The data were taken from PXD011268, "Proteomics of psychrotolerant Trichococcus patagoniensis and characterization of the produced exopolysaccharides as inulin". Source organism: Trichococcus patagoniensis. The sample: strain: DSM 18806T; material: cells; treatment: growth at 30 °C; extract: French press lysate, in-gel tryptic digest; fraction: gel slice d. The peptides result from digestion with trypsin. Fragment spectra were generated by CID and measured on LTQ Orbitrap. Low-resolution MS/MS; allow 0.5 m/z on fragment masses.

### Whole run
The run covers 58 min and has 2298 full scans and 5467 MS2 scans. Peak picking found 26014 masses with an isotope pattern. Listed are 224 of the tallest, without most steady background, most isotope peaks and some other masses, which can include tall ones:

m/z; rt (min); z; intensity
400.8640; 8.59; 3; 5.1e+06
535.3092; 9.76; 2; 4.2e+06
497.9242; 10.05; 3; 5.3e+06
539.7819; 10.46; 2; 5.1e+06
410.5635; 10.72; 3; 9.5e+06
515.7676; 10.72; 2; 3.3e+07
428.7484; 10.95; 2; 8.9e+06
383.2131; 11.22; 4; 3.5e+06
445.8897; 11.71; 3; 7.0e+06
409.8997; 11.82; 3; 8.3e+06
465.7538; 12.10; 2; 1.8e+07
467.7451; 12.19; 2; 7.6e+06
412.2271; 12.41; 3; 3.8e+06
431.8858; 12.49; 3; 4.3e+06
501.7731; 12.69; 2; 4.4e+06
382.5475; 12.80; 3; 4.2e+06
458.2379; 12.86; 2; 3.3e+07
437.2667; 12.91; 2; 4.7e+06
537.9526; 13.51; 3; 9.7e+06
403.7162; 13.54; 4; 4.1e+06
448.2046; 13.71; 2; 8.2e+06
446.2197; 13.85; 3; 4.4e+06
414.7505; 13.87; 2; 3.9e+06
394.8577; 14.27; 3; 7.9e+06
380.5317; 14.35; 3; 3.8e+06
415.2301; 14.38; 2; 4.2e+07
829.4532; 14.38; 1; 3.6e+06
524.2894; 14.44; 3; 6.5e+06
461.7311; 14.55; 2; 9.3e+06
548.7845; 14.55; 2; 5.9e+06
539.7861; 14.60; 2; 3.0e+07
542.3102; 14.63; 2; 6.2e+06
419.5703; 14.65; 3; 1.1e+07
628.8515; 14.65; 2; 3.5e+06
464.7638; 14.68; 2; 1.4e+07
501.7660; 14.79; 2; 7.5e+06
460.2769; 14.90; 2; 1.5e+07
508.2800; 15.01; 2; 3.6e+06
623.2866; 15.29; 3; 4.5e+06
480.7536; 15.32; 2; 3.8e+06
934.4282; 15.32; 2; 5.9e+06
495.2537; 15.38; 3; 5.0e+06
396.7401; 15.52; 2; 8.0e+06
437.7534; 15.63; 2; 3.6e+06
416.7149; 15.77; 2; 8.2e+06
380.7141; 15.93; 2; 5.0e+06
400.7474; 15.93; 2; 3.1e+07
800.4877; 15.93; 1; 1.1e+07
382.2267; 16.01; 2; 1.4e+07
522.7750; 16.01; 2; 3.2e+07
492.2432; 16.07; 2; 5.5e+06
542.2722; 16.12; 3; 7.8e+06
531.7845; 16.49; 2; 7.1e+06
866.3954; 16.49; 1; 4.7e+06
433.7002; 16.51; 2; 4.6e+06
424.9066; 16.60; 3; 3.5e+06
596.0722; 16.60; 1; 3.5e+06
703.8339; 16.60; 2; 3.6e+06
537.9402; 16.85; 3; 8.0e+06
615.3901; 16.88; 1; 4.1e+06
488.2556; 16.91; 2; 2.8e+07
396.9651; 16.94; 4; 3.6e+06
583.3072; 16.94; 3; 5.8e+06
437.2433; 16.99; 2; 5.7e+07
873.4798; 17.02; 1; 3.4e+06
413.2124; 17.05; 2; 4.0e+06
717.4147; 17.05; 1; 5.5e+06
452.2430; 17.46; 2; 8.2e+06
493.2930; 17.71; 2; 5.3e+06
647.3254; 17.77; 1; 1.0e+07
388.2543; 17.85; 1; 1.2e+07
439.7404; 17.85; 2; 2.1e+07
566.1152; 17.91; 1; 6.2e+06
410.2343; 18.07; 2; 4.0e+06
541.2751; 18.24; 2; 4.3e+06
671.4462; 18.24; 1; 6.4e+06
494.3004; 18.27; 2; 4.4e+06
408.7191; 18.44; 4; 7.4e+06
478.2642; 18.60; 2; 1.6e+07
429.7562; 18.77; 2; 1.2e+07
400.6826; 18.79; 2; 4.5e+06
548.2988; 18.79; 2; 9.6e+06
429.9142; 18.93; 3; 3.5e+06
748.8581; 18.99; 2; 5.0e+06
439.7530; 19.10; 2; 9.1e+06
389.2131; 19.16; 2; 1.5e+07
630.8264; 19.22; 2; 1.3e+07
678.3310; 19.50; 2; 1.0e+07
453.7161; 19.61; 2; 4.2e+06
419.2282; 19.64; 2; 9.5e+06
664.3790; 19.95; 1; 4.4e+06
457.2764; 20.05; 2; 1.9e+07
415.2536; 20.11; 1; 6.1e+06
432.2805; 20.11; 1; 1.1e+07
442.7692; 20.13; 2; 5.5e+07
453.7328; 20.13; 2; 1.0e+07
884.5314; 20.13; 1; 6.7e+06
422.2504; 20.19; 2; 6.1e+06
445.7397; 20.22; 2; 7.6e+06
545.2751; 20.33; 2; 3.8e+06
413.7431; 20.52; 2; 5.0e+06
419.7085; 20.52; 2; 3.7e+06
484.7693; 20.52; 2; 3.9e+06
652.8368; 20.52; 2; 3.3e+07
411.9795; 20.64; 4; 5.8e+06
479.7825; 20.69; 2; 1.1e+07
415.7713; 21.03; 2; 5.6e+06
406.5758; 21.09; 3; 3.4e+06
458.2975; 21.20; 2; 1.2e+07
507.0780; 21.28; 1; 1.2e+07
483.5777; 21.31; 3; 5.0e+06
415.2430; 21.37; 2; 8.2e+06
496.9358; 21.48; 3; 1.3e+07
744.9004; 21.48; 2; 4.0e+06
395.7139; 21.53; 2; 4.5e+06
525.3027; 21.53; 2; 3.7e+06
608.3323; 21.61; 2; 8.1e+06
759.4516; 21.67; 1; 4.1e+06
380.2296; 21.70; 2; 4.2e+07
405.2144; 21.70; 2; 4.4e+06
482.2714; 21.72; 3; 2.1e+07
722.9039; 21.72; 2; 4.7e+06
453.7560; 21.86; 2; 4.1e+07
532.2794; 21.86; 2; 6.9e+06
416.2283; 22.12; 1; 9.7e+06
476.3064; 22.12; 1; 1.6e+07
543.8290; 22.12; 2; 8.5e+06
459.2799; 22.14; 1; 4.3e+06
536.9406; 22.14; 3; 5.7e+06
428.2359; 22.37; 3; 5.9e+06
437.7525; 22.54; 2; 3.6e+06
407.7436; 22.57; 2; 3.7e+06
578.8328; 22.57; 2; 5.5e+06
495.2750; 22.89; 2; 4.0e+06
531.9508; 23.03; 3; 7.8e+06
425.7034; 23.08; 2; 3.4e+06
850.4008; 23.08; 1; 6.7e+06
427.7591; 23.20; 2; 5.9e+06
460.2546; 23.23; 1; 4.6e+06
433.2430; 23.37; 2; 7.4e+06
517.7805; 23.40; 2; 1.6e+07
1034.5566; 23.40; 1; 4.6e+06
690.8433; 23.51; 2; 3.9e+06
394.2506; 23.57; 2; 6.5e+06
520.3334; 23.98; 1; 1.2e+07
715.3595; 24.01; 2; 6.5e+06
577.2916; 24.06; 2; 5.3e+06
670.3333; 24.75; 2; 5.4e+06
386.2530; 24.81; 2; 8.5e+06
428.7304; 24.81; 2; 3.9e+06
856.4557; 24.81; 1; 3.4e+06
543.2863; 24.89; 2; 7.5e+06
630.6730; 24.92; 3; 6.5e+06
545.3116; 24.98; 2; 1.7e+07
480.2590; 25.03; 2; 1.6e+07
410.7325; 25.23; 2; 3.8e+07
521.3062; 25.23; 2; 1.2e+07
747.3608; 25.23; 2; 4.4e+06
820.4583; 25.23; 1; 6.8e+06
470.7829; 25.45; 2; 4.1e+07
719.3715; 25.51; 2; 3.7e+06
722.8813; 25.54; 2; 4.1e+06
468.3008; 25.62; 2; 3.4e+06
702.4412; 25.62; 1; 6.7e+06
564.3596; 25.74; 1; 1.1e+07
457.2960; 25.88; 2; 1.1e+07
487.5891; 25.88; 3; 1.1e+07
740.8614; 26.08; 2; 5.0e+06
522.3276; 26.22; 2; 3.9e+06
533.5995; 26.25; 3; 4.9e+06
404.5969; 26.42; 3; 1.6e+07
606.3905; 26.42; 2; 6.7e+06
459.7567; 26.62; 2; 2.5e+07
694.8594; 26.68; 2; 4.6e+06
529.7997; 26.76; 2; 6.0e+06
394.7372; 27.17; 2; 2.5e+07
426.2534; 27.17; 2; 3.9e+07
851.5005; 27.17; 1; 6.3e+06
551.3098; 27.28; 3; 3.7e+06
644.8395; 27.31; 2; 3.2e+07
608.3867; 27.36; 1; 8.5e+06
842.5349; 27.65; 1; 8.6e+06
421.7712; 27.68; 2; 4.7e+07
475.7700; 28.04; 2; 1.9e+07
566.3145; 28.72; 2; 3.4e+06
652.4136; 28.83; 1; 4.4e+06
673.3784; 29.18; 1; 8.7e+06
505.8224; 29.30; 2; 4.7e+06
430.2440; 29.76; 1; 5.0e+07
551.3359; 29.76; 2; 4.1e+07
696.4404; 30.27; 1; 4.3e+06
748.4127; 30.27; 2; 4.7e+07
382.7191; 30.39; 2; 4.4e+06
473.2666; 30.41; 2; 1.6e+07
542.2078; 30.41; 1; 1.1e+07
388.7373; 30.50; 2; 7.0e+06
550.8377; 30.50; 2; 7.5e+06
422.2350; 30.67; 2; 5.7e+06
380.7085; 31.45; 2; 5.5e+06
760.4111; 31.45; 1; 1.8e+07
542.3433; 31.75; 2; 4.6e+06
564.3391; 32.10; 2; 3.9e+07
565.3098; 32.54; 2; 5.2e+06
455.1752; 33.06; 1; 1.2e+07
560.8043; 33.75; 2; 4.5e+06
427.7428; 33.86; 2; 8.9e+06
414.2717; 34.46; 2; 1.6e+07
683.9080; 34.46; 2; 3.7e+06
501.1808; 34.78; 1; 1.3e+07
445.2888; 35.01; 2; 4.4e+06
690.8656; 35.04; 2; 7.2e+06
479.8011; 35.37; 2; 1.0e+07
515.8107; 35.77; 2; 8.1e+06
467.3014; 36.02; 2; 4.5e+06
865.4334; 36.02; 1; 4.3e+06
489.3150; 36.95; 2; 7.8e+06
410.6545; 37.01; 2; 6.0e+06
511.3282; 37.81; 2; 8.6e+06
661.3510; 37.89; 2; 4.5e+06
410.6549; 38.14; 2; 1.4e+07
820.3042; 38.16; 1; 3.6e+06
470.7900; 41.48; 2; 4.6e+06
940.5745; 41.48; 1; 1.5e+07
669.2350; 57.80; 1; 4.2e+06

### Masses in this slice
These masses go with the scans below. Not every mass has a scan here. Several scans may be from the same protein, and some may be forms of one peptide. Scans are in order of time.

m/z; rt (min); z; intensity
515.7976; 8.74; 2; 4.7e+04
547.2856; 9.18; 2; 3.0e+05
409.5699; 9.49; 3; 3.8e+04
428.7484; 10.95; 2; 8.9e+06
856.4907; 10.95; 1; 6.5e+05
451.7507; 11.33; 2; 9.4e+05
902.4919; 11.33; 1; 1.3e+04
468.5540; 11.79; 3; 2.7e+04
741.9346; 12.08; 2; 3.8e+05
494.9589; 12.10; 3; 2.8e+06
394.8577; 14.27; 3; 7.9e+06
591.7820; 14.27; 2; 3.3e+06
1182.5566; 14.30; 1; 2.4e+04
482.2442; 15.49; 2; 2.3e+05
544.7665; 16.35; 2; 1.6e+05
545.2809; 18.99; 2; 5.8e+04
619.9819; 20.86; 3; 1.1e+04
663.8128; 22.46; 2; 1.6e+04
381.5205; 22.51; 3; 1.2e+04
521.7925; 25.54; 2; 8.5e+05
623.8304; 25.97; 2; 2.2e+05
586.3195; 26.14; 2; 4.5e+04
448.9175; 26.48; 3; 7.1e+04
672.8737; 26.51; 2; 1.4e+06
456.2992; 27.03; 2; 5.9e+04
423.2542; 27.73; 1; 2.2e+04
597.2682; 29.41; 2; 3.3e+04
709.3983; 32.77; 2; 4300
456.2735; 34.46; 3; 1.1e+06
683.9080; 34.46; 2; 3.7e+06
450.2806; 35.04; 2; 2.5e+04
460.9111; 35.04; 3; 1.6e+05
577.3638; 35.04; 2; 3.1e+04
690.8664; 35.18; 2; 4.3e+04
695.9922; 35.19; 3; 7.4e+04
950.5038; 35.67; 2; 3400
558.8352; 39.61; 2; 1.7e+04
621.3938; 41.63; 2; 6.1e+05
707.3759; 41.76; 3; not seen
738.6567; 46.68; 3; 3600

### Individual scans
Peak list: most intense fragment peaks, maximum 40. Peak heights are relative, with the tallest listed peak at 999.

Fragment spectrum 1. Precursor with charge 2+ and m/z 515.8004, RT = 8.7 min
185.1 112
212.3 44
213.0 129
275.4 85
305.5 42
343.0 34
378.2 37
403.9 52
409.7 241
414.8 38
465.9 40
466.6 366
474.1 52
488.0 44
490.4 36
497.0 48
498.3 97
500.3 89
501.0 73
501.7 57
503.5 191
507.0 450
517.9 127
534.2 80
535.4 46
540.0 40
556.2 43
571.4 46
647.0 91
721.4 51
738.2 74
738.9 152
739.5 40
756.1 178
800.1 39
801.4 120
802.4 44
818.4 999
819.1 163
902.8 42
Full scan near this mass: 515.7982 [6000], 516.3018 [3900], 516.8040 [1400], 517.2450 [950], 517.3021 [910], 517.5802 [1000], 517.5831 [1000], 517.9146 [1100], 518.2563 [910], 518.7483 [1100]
Fragment annotation: {"y2 +KK": 275.4, "y6": 647.0, "y8 +GN": 818.4, "y8 2+": 409.7, "y9 2+ +L": 466.6, "b2 +VL": 213.0, "b8": 756.1, "y8-NH3": 801.4, "b8-H2O": 738.2, "a2": 185.1, "p-H2O 2+": 507.0, "y8-NH3 isotope": 802.4}
Ranked matches:
#1 VLGNGSVEKK (prob. 85%)
Protein: Large ribosomal subunit protein uL15 (rplO, A0A2T5IP64)

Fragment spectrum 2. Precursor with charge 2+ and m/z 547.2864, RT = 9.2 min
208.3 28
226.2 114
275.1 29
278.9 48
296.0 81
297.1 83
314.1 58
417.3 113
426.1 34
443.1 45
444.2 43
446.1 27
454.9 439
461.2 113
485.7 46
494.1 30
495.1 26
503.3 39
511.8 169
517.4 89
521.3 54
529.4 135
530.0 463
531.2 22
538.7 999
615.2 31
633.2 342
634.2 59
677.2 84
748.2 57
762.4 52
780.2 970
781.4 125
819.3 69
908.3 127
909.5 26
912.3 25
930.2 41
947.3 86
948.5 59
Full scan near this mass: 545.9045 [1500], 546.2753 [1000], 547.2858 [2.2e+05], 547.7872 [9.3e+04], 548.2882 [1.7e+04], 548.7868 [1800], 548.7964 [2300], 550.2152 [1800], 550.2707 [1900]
Fragment annotation: {"y2 +QK": 275.1, "y4 +AA": 417.3, "y6 +SE": 633.2, "y7 +F": 780.2, "y8 +K": 908.3, "y8 2+": 454.9, "y9 2+ +N": 511.8, "b3 +ANK": 314.1, "b4 +F": 461.2, "b6 +SE": 677.2, "b7 +A": 748.2, "b8 +A": 819.3, "b9 +Q": 947.3, "y6-H2O": 615.2, "b3-H2O": 296.0, "b3-NH3": 297.1, "b4-H2O": 443.1, "b9-NH3": 930.2, "y6 isotope": 634.2, "y7 isotope": 781.4, "b9 isotope": 948.5}
Ranked matches:
#1 ANKFSEAAQK (prob. 99%)
Protein: Large ribosomal subunit protein uL15 (rplO, A0A2T5IP64)

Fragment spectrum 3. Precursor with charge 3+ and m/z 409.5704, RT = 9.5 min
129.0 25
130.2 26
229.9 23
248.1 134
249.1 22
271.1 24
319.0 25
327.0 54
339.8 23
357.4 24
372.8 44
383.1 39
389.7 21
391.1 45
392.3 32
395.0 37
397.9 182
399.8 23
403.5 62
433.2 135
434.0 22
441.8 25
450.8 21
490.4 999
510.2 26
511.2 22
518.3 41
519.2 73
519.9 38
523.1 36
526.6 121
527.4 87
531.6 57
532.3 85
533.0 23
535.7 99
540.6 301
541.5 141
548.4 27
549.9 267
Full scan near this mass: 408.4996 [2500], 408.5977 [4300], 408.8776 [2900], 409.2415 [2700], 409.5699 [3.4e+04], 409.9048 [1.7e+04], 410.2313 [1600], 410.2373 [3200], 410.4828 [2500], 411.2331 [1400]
Fragment annotation: -
Ranked matches: no confident match

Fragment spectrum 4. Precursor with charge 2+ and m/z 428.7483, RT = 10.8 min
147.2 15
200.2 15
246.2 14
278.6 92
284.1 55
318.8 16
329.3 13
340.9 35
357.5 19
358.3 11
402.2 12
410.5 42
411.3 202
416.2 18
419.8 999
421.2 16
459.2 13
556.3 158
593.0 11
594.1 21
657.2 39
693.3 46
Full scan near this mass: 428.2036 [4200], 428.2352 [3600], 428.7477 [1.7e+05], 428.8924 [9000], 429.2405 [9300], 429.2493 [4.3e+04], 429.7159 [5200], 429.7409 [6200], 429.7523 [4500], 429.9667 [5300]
Fragment annotation: {"y6": 556.3, "y6 2+": 278.6, "y7 +T": 657.2, "b3-NH3": 284.1, "b7-NH3": 594.1, "b8-NH3": 693.3, "p-H2O 2+": 419.8}
Ranked matches:
#1 QATPGGVVK (prob. 99%)
Protein: Large ribosomal subunit protein uL14 (rplN, A0A2T5IP84)

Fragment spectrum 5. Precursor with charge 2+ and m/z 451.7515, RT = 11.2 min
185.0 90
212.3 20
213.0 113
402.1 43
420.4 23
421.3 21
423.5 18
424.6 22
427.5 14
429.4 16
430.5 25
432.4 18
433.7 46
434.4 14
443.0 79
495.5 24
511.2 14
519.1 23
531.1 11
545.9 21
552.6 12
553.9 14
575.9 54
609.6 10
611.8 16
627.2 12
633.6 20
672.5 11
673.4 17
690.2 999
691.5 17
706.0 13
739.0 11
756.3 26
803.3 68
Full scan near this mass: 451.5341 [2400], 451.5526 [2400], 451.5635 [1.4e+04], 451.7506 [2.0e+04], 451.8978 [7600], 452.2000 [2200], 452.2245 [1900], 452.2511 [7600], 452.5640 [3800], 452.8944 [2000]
Against scan 1, this peptide measures about 128.10 Da lighter. Shared peaks include scan 1's b2 and b8. Shifted by that mass, divided by the ion's charge: scan 1's y6 to 519.1 (y5 here), y8 to 690.2 (y7 here), y9 2+ to 402.1 (y8 2+ here).
Fragment annotation: {"y5": 519.1, "y7 +GN": 690.2, "y8 +L": 803.3, "y8 2+": 402.1, "b2 +VL": 213.0, "b8": 756.3, "a2": 185.0}
Ranked matches:
#1 VLGNGSVEK (prob. 99%)
Protein: Large ribosomal subunit protein uL15 (rplO, A0A2T5IP64)

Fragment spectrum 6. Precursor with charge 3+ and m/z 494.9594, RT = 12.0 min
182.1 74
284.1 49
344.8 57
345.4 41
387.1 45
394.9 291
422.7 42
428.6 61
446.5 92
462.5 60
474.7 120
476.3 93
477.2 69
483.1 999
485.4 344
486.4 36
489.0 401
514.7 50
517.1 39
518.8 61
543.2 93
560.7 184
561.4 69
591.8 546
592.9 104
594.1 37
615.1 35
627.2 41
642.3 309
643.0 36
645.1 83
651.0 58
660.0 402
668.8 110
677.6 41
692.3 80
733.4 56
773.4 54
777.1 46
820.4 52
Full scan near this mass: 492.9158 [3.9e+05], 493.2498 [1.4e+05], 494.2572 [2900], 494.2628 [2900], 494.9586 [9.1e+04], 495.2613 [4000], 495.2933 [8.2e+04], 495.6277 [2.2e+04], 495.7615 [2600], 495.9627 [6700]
Fragment annotation: {"y3 +VVK": 345.4, "y6 +KGD": 645.1, "y7 +K": 773.4, "y11 2+": 543.2, "y12 2+ +P": 591.8, "y12 3+": 394.9, "y13 2+ +T": 642.3, "b14 2+": 668.8, "b2-H2O": 182.1, "b3-NH3": 284.1, "b8-H2O": 692.3, "b10-H2O 2+": 474.7, "b12-H2O 2+": 560.7, "b14-H2O 2+": 660.0, "b14 3+ or y14-H2O 3+": 446.5, "p-H2O 3+": 489.0}
Ranked matches:
#1 QATPGGVVKKGDVVK (prob. 99%)
Protein: Large ribosomal subunit protein uL14 (rplN, A0A2T5IP84)

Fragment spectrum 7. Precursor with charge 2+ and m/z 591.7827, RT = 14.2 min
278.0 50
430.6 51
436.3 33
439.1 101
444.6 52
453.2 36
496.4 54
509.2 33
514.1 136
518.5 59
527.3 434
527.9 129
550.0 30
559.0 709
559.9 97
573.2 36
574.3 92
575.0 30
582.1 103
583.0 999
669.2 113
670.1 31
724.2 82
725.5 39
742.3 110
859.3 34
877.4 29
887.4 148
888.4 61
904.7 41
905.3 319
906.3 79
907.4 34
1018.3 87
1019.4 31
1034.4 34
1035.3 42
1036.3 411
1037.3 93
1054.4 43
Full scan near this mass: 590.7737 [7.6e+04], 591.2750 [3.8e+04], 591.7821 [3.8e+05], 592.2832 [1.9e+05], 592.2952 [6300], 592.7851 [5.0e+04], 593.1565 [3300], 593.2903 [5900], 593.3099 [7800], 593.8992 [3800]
Fragment annotation: {"y2 +MK": 278.0, "y5 +NNY": 669.2, "y8 2+ +LRD": 527.3, "b4": 514.1, "b6 +NN": 742.3, "b7 +Y": 905.3, "b8 +M": 1036.3, "y8-H2O": 1035.3, "b6-H2O": 724.2, "b7-H2O": 887.4, "b8-H2O": 1018.3, "a7": 877.4, "p-H2O 2+": 583.0, "y5 isotope": 670.1, "b7 isotope": 906.3, "b8 isotope": 1037.3}
Ranked matches:
#1 ELRDNNYMK (prob. 99%)
Protein: Large ribosomal subunit protein uL14 (rplN, A0A2T5IP84)

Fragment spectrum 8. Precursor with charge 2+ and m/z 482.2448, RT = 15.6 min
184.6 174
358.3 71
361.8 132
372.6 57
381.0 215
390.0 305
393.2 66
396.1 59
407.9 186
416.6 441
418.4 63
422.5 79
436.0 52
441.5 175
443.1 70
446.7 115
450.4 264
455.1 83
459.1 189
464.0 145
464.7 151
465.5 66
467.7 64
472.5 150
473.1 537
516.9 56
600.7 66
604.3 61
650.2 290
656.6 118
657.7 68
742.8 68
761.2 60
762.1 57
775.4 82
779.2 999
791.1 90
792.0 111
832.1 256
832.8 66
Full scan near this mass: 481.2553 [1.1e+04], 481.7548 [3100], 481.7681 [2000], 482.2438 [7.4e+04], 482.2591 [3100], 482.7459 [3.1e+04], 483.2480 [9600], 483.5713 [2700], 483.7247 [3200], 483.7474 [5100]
Fragment annotation: {"y3 +NM[Oxidation]I": 393.2, "y5 +EK": 650.2, "y6 +E": 779.2, "y6 2+": 390.0, "y7 2+ +L": 446.7, "b4": 443.1, "b7 +KNM[Oxidation]": 832.1, "b7 2+": 416.6, "y6-H2O": 761.2, "p-H2O 2+": 473.1}
Ranked matches:
#1 ALEEKNM[Oxidation]I (prob. 90%)
Protein: UPF0302 protein C8U37_10776 (C8U37_10776, A0A2T5ILK7)

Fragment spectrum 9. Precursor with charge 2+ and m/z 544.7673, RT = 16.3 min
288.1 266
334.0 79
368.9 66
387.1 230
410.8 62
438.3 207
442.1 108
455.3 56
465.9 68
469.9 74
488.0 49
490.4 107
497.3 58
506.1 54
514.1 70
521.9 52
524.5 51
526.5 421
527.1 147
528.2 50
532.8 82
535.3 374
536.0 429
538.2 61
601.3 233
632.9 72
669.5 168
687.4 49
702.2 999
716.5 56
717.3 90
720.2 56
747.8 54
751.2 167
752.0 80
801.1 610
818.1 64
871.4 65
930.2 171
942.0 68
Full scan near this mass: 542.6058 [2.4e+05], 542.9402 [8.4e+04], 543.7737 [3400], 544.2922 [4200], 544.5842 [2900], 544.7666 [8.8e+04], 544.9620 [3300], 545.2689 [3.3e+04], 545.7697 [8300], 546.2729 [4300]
Fragment annotation: {"y4": 438.3, "y5 +Y": 601.3, "y6 +T": 702.2, "y7 +V": 801.1, "y8 +E": 930.2, "b3 +TGE": 288.1, "b4 +V": 387.1, "b5 +T": 488.0, "b8 +YGY": 871.4, "b4-H2O": 368.9, "p-H2O 2+": 536.0}
Ranked matches:
#1 TGEVTYGYAK (prob. 99%)
Protein: Type I restriction enzyme endonuclease subunit (C8U37_10870, A0A2T5IL25)

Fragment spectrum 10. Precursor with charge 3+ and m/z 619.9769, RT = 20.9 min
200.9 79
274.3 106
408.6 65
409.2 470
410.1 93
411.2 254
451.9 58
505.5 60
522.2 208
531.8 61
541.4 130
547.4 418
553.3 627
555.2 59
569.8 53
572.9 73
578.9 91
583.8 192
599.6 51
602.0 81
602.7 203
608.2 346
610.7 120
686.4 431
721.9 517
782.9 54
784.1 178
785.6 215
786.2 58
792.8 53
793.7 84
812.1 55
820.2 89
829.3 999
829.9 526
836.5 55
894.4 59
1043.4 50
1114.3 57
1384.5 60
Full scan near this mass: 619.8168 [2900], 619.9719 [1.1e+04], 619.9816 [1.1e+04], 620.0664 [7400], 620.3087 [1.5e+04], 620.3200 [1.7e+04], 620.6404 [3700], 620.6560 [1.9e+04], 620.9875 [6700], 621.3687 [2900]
Fragment annotation: {"y2 +VR": 274.3, "y9": 1043.4, "y9 2+": 522.2, "y10 2+ +I": 578.9, "y12 2+ +TN": 686.4, "y13 2+ +A": 721.9, "y14 2+ +Q": 785.6, "y15 2+ +S": 829.3, "y15 3+": 553.3, "b2 +SL": 200.9, "b8 2+": 408.6, "b11 +PTT": 1114.3, "b15 2+": 792.8, "y10-H2O 2+": 569.8, "b9-H2O": 894.4, "b15-H2O 2+": 784.1}
Ranked matches:
#1 SLSQATNIPTTAM[Oxidation]HDVR (prob. 99%)
Protein: DNA polymerase III subunit alpha (C8U37_10751, A0A2T5ILI2)

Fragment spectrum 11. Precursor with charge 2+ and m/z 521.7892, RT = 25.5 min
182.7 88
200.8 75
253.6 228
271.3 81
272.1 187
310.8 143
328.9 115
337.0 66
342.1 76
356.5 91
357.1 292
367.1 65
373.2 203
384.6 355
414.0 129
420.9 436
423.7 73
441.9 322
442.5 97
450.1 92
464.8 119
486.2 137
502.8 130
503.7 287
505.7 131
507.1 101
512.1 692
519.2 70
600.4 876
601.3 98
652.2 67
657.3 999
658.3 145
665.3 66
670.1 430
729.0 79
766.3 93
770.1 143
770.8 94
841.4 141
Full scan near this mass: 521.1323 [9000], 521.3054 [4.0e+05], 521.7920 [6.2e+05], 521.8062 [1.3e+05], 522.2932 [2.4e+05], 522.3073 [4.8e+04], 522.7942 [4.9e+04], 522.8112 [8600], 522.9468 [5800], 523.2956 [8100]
Fragment annotation: -
Ranked matches: not identified

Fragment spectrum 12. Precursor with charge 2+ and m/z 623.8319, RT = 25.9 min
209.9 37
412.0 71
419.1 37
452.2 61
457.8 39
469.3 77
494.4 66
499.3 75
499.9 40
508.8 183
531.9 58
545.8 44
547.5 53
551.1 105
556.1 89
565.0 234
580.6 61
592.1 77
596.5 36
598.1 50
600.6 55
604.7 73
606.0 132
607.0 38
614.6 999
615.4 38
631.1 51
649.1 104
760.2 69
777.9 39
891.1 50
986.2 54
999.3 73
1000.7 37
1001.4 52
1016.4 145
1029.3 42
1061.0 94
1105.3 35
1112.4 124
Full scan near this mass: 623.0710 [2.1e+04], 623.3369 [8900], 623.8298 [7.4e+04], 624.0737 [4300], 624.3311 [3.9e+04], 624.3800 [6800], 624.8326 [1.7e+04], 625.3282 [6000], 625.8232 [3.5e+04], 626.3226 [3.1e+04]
Fragment annotation: {"y6": 649.1, "b4": 469.3, "b9": 1016.4, "b9 2+": 508.8, "y7-H2O": 760.2, "b4-NH3": 452.2, "b9-NH3": 999.3, "b10-NH3": 1112.4, "p-H2O 2+": 614.6}
Ranked matches:
#1 QKVLESSEDLV (prob. 99%)
Protein: N5-carboxyaminoimidazole ribonucleotide mutase (purE, A0A2T5IIJ6)

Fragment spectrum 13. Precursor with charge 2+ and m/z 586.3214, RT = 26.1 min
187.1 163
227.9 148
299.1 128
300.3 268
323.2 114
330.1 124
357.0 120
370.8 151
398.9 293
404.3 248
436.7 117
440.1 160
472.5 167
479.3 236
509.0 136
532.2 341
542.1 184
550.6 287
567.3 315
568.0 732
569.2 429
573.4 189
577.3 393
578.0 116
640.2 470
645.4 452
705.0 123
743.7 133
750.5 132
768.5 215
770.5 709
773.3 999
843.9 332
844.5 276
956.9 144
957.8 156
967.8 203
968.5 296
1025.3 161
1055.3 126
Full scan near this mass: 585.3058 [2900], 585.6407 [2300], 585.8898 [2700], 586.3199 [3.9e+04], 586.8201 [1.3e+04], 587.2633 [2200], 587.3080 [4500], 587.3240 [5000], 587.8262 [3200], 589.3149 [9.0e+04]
Fragment annotation: {"y4": 404.3, "y5 +Q": 532.2, "y6 +L": 645.4, "y6 2+": 323.2, "y7 +Q": 773.3, "y8 +A": 844.5, "y9 2+ +L": 479.3, "b6": 640.2, "b7 +Q": 768.5, "b9 +EA": 968.5, "a3": 300.3, "a2 or y2-NH3": 187.1, "p-H2O 2+": 577.3}
Ranked matches:
#1 VDLAQLQEAGK (prob. 99%)
Protein: PTS system glucose-specific IIA component (C8U37_105127, A0A2T5IN44)

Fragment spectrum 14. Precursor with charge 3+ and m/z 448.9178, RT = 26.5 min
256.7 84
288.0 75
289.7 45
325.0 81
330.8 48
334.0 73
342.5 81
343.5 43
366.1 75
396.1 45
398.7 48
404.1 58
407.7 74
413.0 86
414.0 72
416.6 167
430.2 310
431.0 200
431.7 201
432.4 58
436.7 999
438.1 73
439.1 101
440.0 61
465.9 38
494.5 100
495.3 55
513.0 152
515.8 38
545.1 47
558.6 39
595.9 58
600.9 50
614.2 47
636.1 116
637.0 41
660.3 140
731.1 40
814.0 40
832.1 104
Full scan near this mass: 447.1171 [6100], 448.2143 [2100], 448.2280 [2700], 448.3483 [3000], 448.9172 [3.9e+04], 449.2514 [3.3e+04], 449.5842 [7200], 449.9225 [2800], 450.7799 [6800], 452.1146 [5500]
Fragment annotation: {"y5": 545.1, "y6 +D": 660.3, "y7 2+ +A": 366.1, "y8 +T": 832.1, "y8 2+": 416.6, "y10 2+ +VV": 515.8, "b5": 513.0, "b6 +T": 614.2, "b4-H2O": 396.1}
Ranked matches:
#1 EGQVVTADTLIAK (prob. 99%)
Protein: PTS system glucose-specific IIA component (C8U37_105127, A0A2T5IN44)

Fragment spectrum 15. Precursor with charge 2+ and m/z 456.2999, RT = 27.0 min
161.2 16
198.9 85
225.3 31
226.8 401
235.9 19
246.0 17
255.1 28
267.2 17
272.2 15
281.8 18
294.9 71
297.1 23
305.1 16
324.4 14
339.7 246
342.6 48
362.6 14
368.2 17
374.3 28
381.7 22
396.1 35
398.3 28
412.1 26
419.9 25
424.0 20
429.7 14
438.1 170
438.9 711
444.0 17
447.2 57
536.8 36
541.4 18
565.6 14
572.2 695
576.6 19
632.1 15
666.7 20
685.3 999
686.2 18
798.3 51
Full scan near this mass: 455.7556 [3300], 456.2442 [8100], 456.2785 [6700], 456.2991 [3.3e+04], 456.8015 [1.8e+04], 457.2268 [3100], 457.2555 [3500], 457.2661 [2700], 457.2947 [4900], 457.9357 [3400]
Fragment annotation: -
Ranked matches: not identified

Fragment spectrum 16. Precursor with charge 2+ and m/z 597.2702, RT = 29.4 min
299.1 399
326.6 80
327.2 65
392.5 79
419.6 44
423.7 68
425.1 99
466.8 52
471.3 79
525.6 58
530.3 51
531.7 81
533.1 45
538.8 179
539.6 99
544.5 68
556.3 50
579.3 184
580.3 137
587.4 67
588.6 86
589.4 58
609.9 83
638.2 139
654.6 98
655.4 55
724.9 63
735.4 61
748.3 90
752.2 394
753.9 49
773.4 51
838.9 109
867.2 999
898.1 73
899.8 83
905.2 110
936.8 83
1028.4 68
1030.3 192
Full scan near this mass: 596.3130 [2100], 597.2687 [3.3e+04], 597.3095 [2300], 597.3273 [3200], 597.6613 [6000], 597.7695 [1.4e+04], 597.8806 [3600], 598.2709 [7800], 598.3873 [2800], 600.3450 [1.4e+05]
Fragment annotation: {"y3 +FMK": 425.1, "y5 +VN": 638.2, "y6 +N": 752.2, "y7 +D": 867.2, "y8 +Y": 1030.3, "a2": 299.1}
Ranked matches:
#1 YYDNVNFMK (prob. 99%)
Protein: Glycogen synthase (glgA, A0A2T5IN53)

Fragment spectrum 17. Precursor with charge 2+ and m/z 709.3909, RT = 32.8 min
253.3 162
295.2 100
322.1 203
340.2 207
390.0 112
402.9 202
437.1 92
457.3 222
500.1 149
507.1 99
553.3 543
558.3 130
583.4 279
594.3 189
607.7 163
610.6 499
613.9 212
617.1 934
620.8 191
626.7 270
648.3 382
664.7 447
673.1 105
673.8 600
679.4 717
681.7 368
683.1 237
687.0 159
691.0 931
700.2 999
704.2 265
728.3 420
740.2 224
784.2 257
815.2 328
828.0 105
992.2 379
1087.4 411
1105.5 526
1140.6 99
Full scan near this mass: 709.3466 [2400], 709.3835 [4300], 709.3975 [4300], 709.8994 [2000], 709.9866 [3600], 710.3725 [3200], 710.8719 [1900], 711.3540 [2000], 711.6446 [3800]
Fragment annotation: -
Ranked matches: no reliable match

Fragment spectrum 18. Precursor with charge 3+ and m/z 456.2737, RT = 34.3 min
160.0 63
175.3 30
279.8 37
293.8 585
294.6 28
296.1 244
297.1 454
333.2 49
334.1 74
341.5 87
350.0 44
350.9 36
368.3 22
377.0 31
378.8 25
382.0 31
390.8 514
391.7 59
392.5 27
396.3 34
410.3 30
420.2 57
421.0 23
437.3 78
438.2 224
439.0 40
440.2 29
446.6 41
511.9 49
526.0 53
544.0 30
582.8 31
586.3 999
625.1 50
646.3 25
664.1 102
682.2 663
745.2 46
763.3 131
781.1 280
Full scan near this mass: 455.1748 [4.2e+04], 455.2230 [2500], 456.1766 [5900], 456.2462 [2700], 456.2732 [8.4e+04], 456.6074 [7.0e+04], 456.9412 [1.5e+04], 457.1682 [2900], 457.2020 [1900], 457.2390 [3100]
Fragment annotation: {"y5": 586.3, "y5 2+": 293.8, "y10 2+": 526.0, "y11 2+ +L": 582.8, "b6": 625.1, "b7 +G": 682.2, "b7 2+": 341.5, "b8 +V": 781.1, "b8 2+": 390.8, "b7-H2O": 664.1, "b8-H2O": 763.3}
Ranked matches:
#1 TTLPVIGVPVQSR (prob. 99%)
Protein: N5-carboxyaminoimidazole ribonucleotide mutase (purE, A0A2T5IIJ6)

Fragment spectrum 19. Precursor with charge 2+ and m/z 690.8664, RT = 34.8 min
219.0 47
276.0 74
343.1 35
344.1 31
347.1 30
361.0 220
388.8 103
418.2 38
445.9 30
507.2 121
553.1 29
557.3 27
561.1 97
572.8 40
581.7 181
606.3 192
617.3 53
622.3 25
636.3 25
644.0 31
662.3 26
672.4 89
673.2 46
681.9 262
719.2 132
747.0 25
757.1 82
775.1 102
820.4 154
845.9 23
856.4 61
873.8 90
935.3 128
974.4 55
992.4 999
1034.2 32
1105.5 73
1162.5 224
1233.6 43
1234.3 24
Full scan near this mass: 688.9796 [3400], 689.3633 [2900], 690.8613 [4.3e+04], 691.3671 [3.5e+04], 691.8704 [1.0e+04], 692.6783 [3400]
Fragment annotation: {"y3 +TVK": 347.1, "y4 +C[Carbamidomethyl]": 507.2, "y5 +V": 606.3, "y6 +I": 719.2, "y7 +T": 820.4, "y8 +D": 935.3, "y9 +G": 992.4, "y10 +I": 1105.5, "y10 2+": 553.1, "y11 +G": 1162.5, "y11 2+": 581.7, "y12 +A": 1233.6, "y12 2+": 617.3, "b2 +FA": 219.0, "b3 +G": 276.0, "b6 +IGD": 561.1, "b7 +T": 662.3, "b8 +I": 775.1, "y9-H2O": 974.4, "y11-H2O 2+": 572.8, "b9-H2O": 856.4, "a4": 361.0, "a5": 418.2, "p-H2O 2+": 681.9}
Ranked matches:
#1 FAGIGDTIVC[Carbamidomethyl]TVK (prob. 99%)
Protein: Large ribosomal subunit protein uL14 (rplN, A0A2T5IP84)

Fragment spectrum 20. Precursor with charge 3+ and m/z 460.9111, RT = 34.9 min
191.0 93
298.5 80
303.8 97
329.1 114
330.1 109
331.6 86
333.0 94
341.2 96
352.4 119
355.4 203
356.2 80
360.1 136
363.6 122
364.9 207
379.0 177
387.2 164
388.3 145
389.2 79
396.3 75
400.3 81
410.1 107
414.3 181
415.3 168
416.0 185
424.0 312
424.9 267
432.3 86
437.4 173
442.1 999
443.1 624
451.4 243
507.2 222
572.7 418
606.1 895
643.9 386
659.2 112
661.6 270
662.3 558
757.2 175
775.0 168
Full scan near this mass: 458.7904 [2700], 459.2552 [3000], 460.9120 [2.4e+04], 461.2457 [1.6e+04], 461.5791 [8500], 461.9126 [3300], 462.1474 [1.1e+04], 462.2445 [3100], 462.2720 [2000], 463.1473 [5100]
The same neutral mass as scan 19, in a different charge state and at about the same time. Shared peaks include scan 19's b7, y4 and y5.
Fragment annotation: {"y4": 507.2, "y5 +V": 606.1, "y5 2+": 303.8, "y6 2+ +I": 360.1, "b7": 662.3, "b7 2+": 331.6, "y3-H2O": 329.1, "a2": 191.0}
Ranked matches:
#1 FAGIGDTIVC[Carbamidomethyl]TVK (prob. 90%)
Protein: Large ribosomal subunit protein uL14 (rplN, A0A2T5IP84)

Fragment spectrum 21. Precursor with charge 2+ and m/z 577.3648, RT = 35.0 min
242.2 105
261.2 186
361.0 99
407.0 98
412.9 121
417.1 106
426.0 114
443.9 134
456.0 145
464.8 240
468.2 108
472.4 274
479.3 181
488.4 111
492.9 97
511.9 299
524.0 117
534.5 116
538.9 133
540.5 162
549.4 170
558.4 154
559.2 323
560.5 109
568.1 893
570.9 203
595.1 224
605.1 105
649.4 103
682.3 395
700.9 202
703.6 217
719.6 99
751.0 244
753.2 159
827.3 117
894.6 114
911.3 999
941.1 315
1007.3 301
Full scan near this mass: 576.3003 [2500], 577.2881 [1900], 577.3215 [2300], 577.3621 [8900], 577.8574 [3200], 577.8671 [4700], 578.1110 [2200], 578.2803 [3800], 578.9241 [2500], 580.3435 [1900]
Fragment annotation: {"y8": 911.3, "b9": 1007.3, "y2-H2O": 242.2, "y6 or b6": 682.3, "b8 or y8-NH3": 894.6, "p-H2O 2+": 568.1}
Ranked matches:
#1 IEQTPLLVIK (prob. 98%)
Protein: Transcriptional repressor NrdR (nrdR, A0A2T5IQZ1)

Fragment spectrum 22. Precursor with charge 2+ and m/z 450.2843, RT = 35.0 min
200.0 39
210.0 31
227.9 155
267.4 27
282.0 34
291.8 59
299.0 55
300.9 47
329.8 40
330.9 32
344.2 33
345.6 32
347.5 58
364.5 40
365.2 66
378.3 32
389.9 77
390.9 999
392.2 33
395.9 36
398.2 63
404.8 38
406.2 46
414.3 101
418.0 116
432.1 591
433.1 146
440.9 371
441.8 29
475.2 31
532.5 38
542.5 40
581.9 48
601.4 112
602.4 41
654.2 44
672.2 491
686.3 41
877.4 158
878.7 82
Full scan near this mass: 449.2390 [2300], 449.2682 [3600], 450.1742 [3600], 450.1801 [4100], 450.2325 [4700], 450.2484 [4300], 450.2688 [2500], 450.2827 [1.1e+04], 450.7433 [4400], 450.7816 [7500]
Fragment annotation: -
Ranked matches: unknown

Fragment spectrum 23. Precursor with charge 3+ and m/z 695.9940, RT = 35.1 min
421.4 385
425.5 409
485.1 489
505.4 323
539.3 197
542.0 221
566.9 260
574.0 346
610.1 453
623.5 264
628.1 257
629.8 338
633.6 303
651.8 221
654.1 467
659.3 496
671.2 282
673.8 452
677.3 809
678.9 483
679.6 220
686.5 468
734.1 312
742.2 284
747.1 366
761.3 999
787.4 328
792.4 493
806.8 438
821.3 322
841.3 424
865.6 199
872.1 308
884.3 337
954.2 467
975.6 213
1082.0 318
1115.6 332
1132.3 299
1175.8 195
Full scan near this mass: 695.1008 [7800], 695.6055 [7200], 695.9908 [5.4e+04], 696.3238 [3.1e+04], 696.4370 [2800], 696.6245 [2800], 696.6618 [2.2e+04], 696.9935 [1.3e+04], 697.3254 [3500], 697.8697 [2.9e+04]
Fragment annotation: {"y7": 792.4, "y11": 1132.3, "y11 2+": 566.9, "y12 2+ +I": 623.5, "b6": 671.2, "b7 +A": 742.2, "b8 +V": 841.3, "b9 +I": 954.2, "b15 2+": 761.3}
Ranked matches:
#1 M[Oxidation]M[Oxidation]GDGFAVIPADGNIYSPAK (prob. 90%)
Protein: PTS system glucose-specific IIA component (C8U37_105127, A0A2T5IN44)

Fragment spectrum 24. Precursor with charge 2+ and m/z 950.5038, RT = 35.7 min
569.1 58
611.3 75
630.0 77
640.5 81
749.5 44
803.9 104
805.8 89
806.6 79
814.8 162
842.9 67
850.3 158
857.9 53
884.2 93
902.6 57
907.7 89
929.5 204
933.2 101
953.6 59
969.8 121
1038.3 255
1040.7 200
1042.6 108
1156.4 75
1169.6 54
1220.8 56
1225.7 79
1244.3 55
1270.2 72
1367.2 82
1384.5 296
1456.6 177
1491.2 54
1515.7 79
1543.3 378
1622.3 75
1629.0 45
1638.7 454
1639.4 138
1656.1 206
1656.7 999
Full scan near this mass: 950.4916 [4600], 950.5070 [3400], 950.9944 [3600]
Fragment annotation: {"y8": 929.5, "y9 +I": 1042.6, "y10 +N": 1156.4, "y12 +NN": 1384.5, "y14 2+ +LM": 814.8, "y15 2+ +A": 850.3, "b14": 1543.3, "b15 +I": 1656.7, "y13-H2O 2+": 749.5, "y14-H2O 2+": 805.8, "b11-H2O": 1169.6, "b15-H2O": 1638.7}
Ranked matches:
#1 TVALMNNNIDTDQIIPK (prob. 90%)
Protein: 3-isopropylmalate dehydratase small subunit (leuD, A0A2T5IAV1)

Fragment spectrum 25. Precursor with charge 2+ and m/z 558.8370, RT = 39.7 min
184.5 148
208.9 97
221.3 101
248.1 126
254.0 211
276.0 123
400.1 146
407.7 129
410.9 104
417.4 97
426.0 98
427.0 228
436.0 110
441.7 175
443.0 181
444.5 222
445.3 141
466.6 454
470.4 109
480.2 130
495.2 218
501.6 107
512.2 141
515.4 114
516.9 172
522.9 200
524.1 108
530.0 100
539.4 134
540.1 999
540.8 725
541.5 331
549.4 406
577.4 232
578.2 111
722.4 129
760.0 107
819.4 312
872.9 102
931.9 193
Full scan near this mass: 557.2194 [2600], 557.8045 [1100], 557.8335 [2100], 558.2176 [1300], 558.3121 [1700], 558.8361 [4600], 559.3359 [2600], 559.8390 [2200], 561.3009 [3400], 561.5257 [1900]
Fragment annotation: {"y5": 577.4, "y7 +LE": 819.4, "y8 2+ +I": 466.6, "b5": 540.1, "p-H2O 2+": 549.4}
Ranked matches:
#1 LAILEAYVPK (prob. 85%)
Protein: GatB/YqeY domain-containing protein (C8U37_109140, A0A2T5IKP9)

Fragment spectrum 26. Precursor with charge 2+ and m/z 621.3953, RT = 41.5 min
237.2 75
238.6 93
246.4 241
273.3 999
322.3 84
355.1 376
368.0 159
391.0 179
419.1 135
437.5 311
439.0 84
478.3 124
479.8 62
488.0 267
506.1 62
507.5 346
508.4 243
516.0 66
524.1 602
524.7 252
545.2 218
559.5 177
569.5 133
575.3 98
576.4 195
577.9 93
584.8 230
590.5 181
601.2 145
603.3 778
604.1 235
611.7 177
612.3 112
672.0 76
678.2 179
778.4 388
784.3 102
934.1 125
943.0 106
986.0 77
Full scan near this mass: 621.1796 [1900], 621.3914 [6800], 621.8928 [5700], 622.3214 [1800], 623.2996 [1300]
Fragment annotation: -
Ranked matches: none found

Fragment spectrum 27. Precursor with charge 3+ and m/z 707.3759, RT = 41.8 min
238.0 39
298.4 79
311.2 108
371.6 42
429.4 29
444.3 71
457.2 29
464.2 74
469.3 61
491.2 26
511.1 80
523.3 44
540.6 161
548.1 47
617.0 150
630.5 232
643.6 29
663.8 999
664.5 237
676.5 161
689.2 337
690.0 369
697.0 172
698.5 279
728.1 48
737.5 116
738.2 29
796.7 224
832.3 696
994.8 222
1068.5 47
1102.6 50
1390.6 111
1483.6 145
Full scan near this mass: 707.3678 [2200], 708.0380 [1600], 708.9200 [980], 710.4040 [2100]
Fragment annotation: {"y4": 457.2, "y10": 1068.5, "y12 2+ +YM[Oxidation]": 690.0, "b6 2+": 371.6, "b11 2+": 697.0, "b13 2+ +SL": 796.7, "b14 2+ +A": 832.3, "b17 2+ +PEV": 994.8, "b17 3+": 663.8}
Ranked matches:
#1 ELRDNNYM[Oxidation]KIVSLAPEVL (prob. 90%)
Protein: Large ribosomal subunit protein uL14 (rplN, A0A2T5IP84)

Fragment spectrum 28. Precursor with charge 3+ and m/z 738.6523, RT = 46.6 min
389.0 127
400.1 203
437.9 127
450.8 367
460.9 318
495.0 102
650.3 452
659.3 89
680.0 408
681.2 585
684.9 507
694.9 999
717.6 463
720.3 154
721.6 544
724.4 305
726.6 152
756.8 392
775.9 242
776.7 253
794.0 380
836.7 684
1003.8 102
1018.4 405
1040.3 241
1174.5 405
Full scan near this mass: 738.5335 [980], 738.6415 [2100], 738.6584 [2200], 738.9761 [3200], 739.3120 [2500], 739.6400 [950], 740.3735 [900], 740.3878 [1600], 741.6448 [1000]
Fragment annotation: -
Ranked matches: unknown

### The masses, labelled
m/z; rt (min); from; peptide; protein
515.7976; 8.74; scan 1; VLGNGSVEKK; rplO
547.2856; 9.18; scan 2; ANKFSEAAQK; rplO
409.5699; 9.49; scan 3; unknown; -
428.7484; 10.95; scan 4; QATPGGVVK; rplN
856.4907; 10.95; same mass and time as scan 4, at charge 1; QATPGGVVK; rplN
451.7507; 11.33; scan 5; VLGNGSVEK; rplO
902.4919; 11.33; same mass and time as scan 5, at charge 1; VLGNGSVEK; rplO
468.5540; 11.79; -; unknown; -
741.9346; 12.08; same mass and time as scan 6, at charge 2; QATPGGVVKKGDVVK; rplN
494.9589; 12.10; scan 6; QATPGGVVKKGDVVK; rplN
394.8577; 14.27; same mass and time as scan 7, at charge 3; ELRDNNYMK; rplN
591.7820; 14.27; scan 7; ELRDNNYMK; rplN
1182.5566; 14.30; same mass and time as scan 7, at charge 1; ELRDNNYMK; rplN
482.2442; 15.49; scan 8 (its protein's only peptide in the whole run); ALEEKNM[Oxidation]I; UPF0302 protein C8U37_10776 (A0A2T5ILK7) (rests on one peptide)
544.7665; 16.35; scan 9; TGEVTYGYAK; Type I restriction enzyme endonuclease subunit (A0A2T5IL25)
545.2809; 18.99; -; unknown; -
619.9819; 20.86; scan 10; SLSQATNIPTTAM[Oxidation]HDVR; DNA polymerase III subunit alpha (A0A2T5ILI2)
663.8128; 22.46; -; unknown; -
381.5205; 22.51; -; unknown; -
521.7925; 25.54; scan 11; unknown; -
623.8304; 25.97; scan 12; QKVLESSEDLV; purE
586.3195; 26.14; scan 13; VDLAQLQEAGK; PTS system glucose-specific IIA component (A0A2T5IN44)
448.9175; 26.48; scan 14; EGQVVTADTLIAK; PTS system glucose-specific IIA component (A0A2T5IN44)
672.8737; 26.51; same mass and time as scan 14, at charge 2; EGQVVTADTLIAK; PTS system glucose-specific IIA component (A0A2T5IN44)
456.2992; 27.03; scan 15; unknown; -
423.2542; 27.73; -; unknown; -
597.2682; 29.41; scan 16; YYDNVNFMK; glgA
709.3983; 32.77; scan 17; unknown; -
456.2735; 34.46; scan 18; TTLPVIGVPVQSR; purE
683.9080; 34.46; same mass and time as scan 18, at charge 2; TTLPVIGVPVQSR; purE
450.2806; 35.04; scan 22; unknown; -
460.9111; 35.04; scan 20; FAGIGDTIVC[Carbamidomethyl]TVK; rplN
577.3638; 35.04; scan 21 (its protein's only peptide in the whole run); IEQTPLLVIK; nrdR (rests on one peptide)
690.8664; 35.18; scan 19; FAGIGDTIVC[Carbamidomethyl]TVK; rplN
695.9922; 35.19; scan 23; M[Oxidation]M[Oxidation]GDGFAVIPADGNIYSPAK; PTS system glucose-specific IIA component (A0A2T5IN44)
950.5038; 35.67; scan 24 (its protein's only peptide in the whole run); TVALMNNNIDTDQIIPK; leuD (rests on one peptide)
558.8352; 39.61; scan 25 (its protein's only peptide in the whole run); LAILEAYVPK; GatB/YqeY domain-containing protein (A0A2T5IKP9) (rests on one peptide)
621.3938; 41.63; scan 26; probably an ethoxylated polymer, in a series with steps of C2H4O; -
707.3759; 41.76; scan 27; ELRDNNYM[Oxidation]KIVSLAPEVL; rplN
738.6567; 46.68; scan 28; unknown; -

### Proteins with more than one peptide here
- Scans 1, 2 and 5: 3 peptides of Large ribosomal subunit protein uL15 (rplO, A0A2T5IP64). These scans cover residues 111-120 and 125-134 of its 146 residues.
- Scans 4, 6, 7, 19, 20 and 27: 5 peptides of Large ribosomal subunit protein uL14 (rplN, A0A2T5IP84). These scans cover residues 32-59 and 105-122 of its 122 residues.
- Scans 12 and 18: 2 peptides of N5-carboxyaminoimidazole ribonucleotide mutase (purE, A0A2T5IIJ6). These scans cover residues 79-91 and 152-162 of its 162 residues.
- Scans 13, 14 and 23: 3 peptides of PTS system glucose-specific IIA component (C8U37_105127, A0A2T5IN44). These scans cover residues 44-63 and 108-131 of its 169 residues.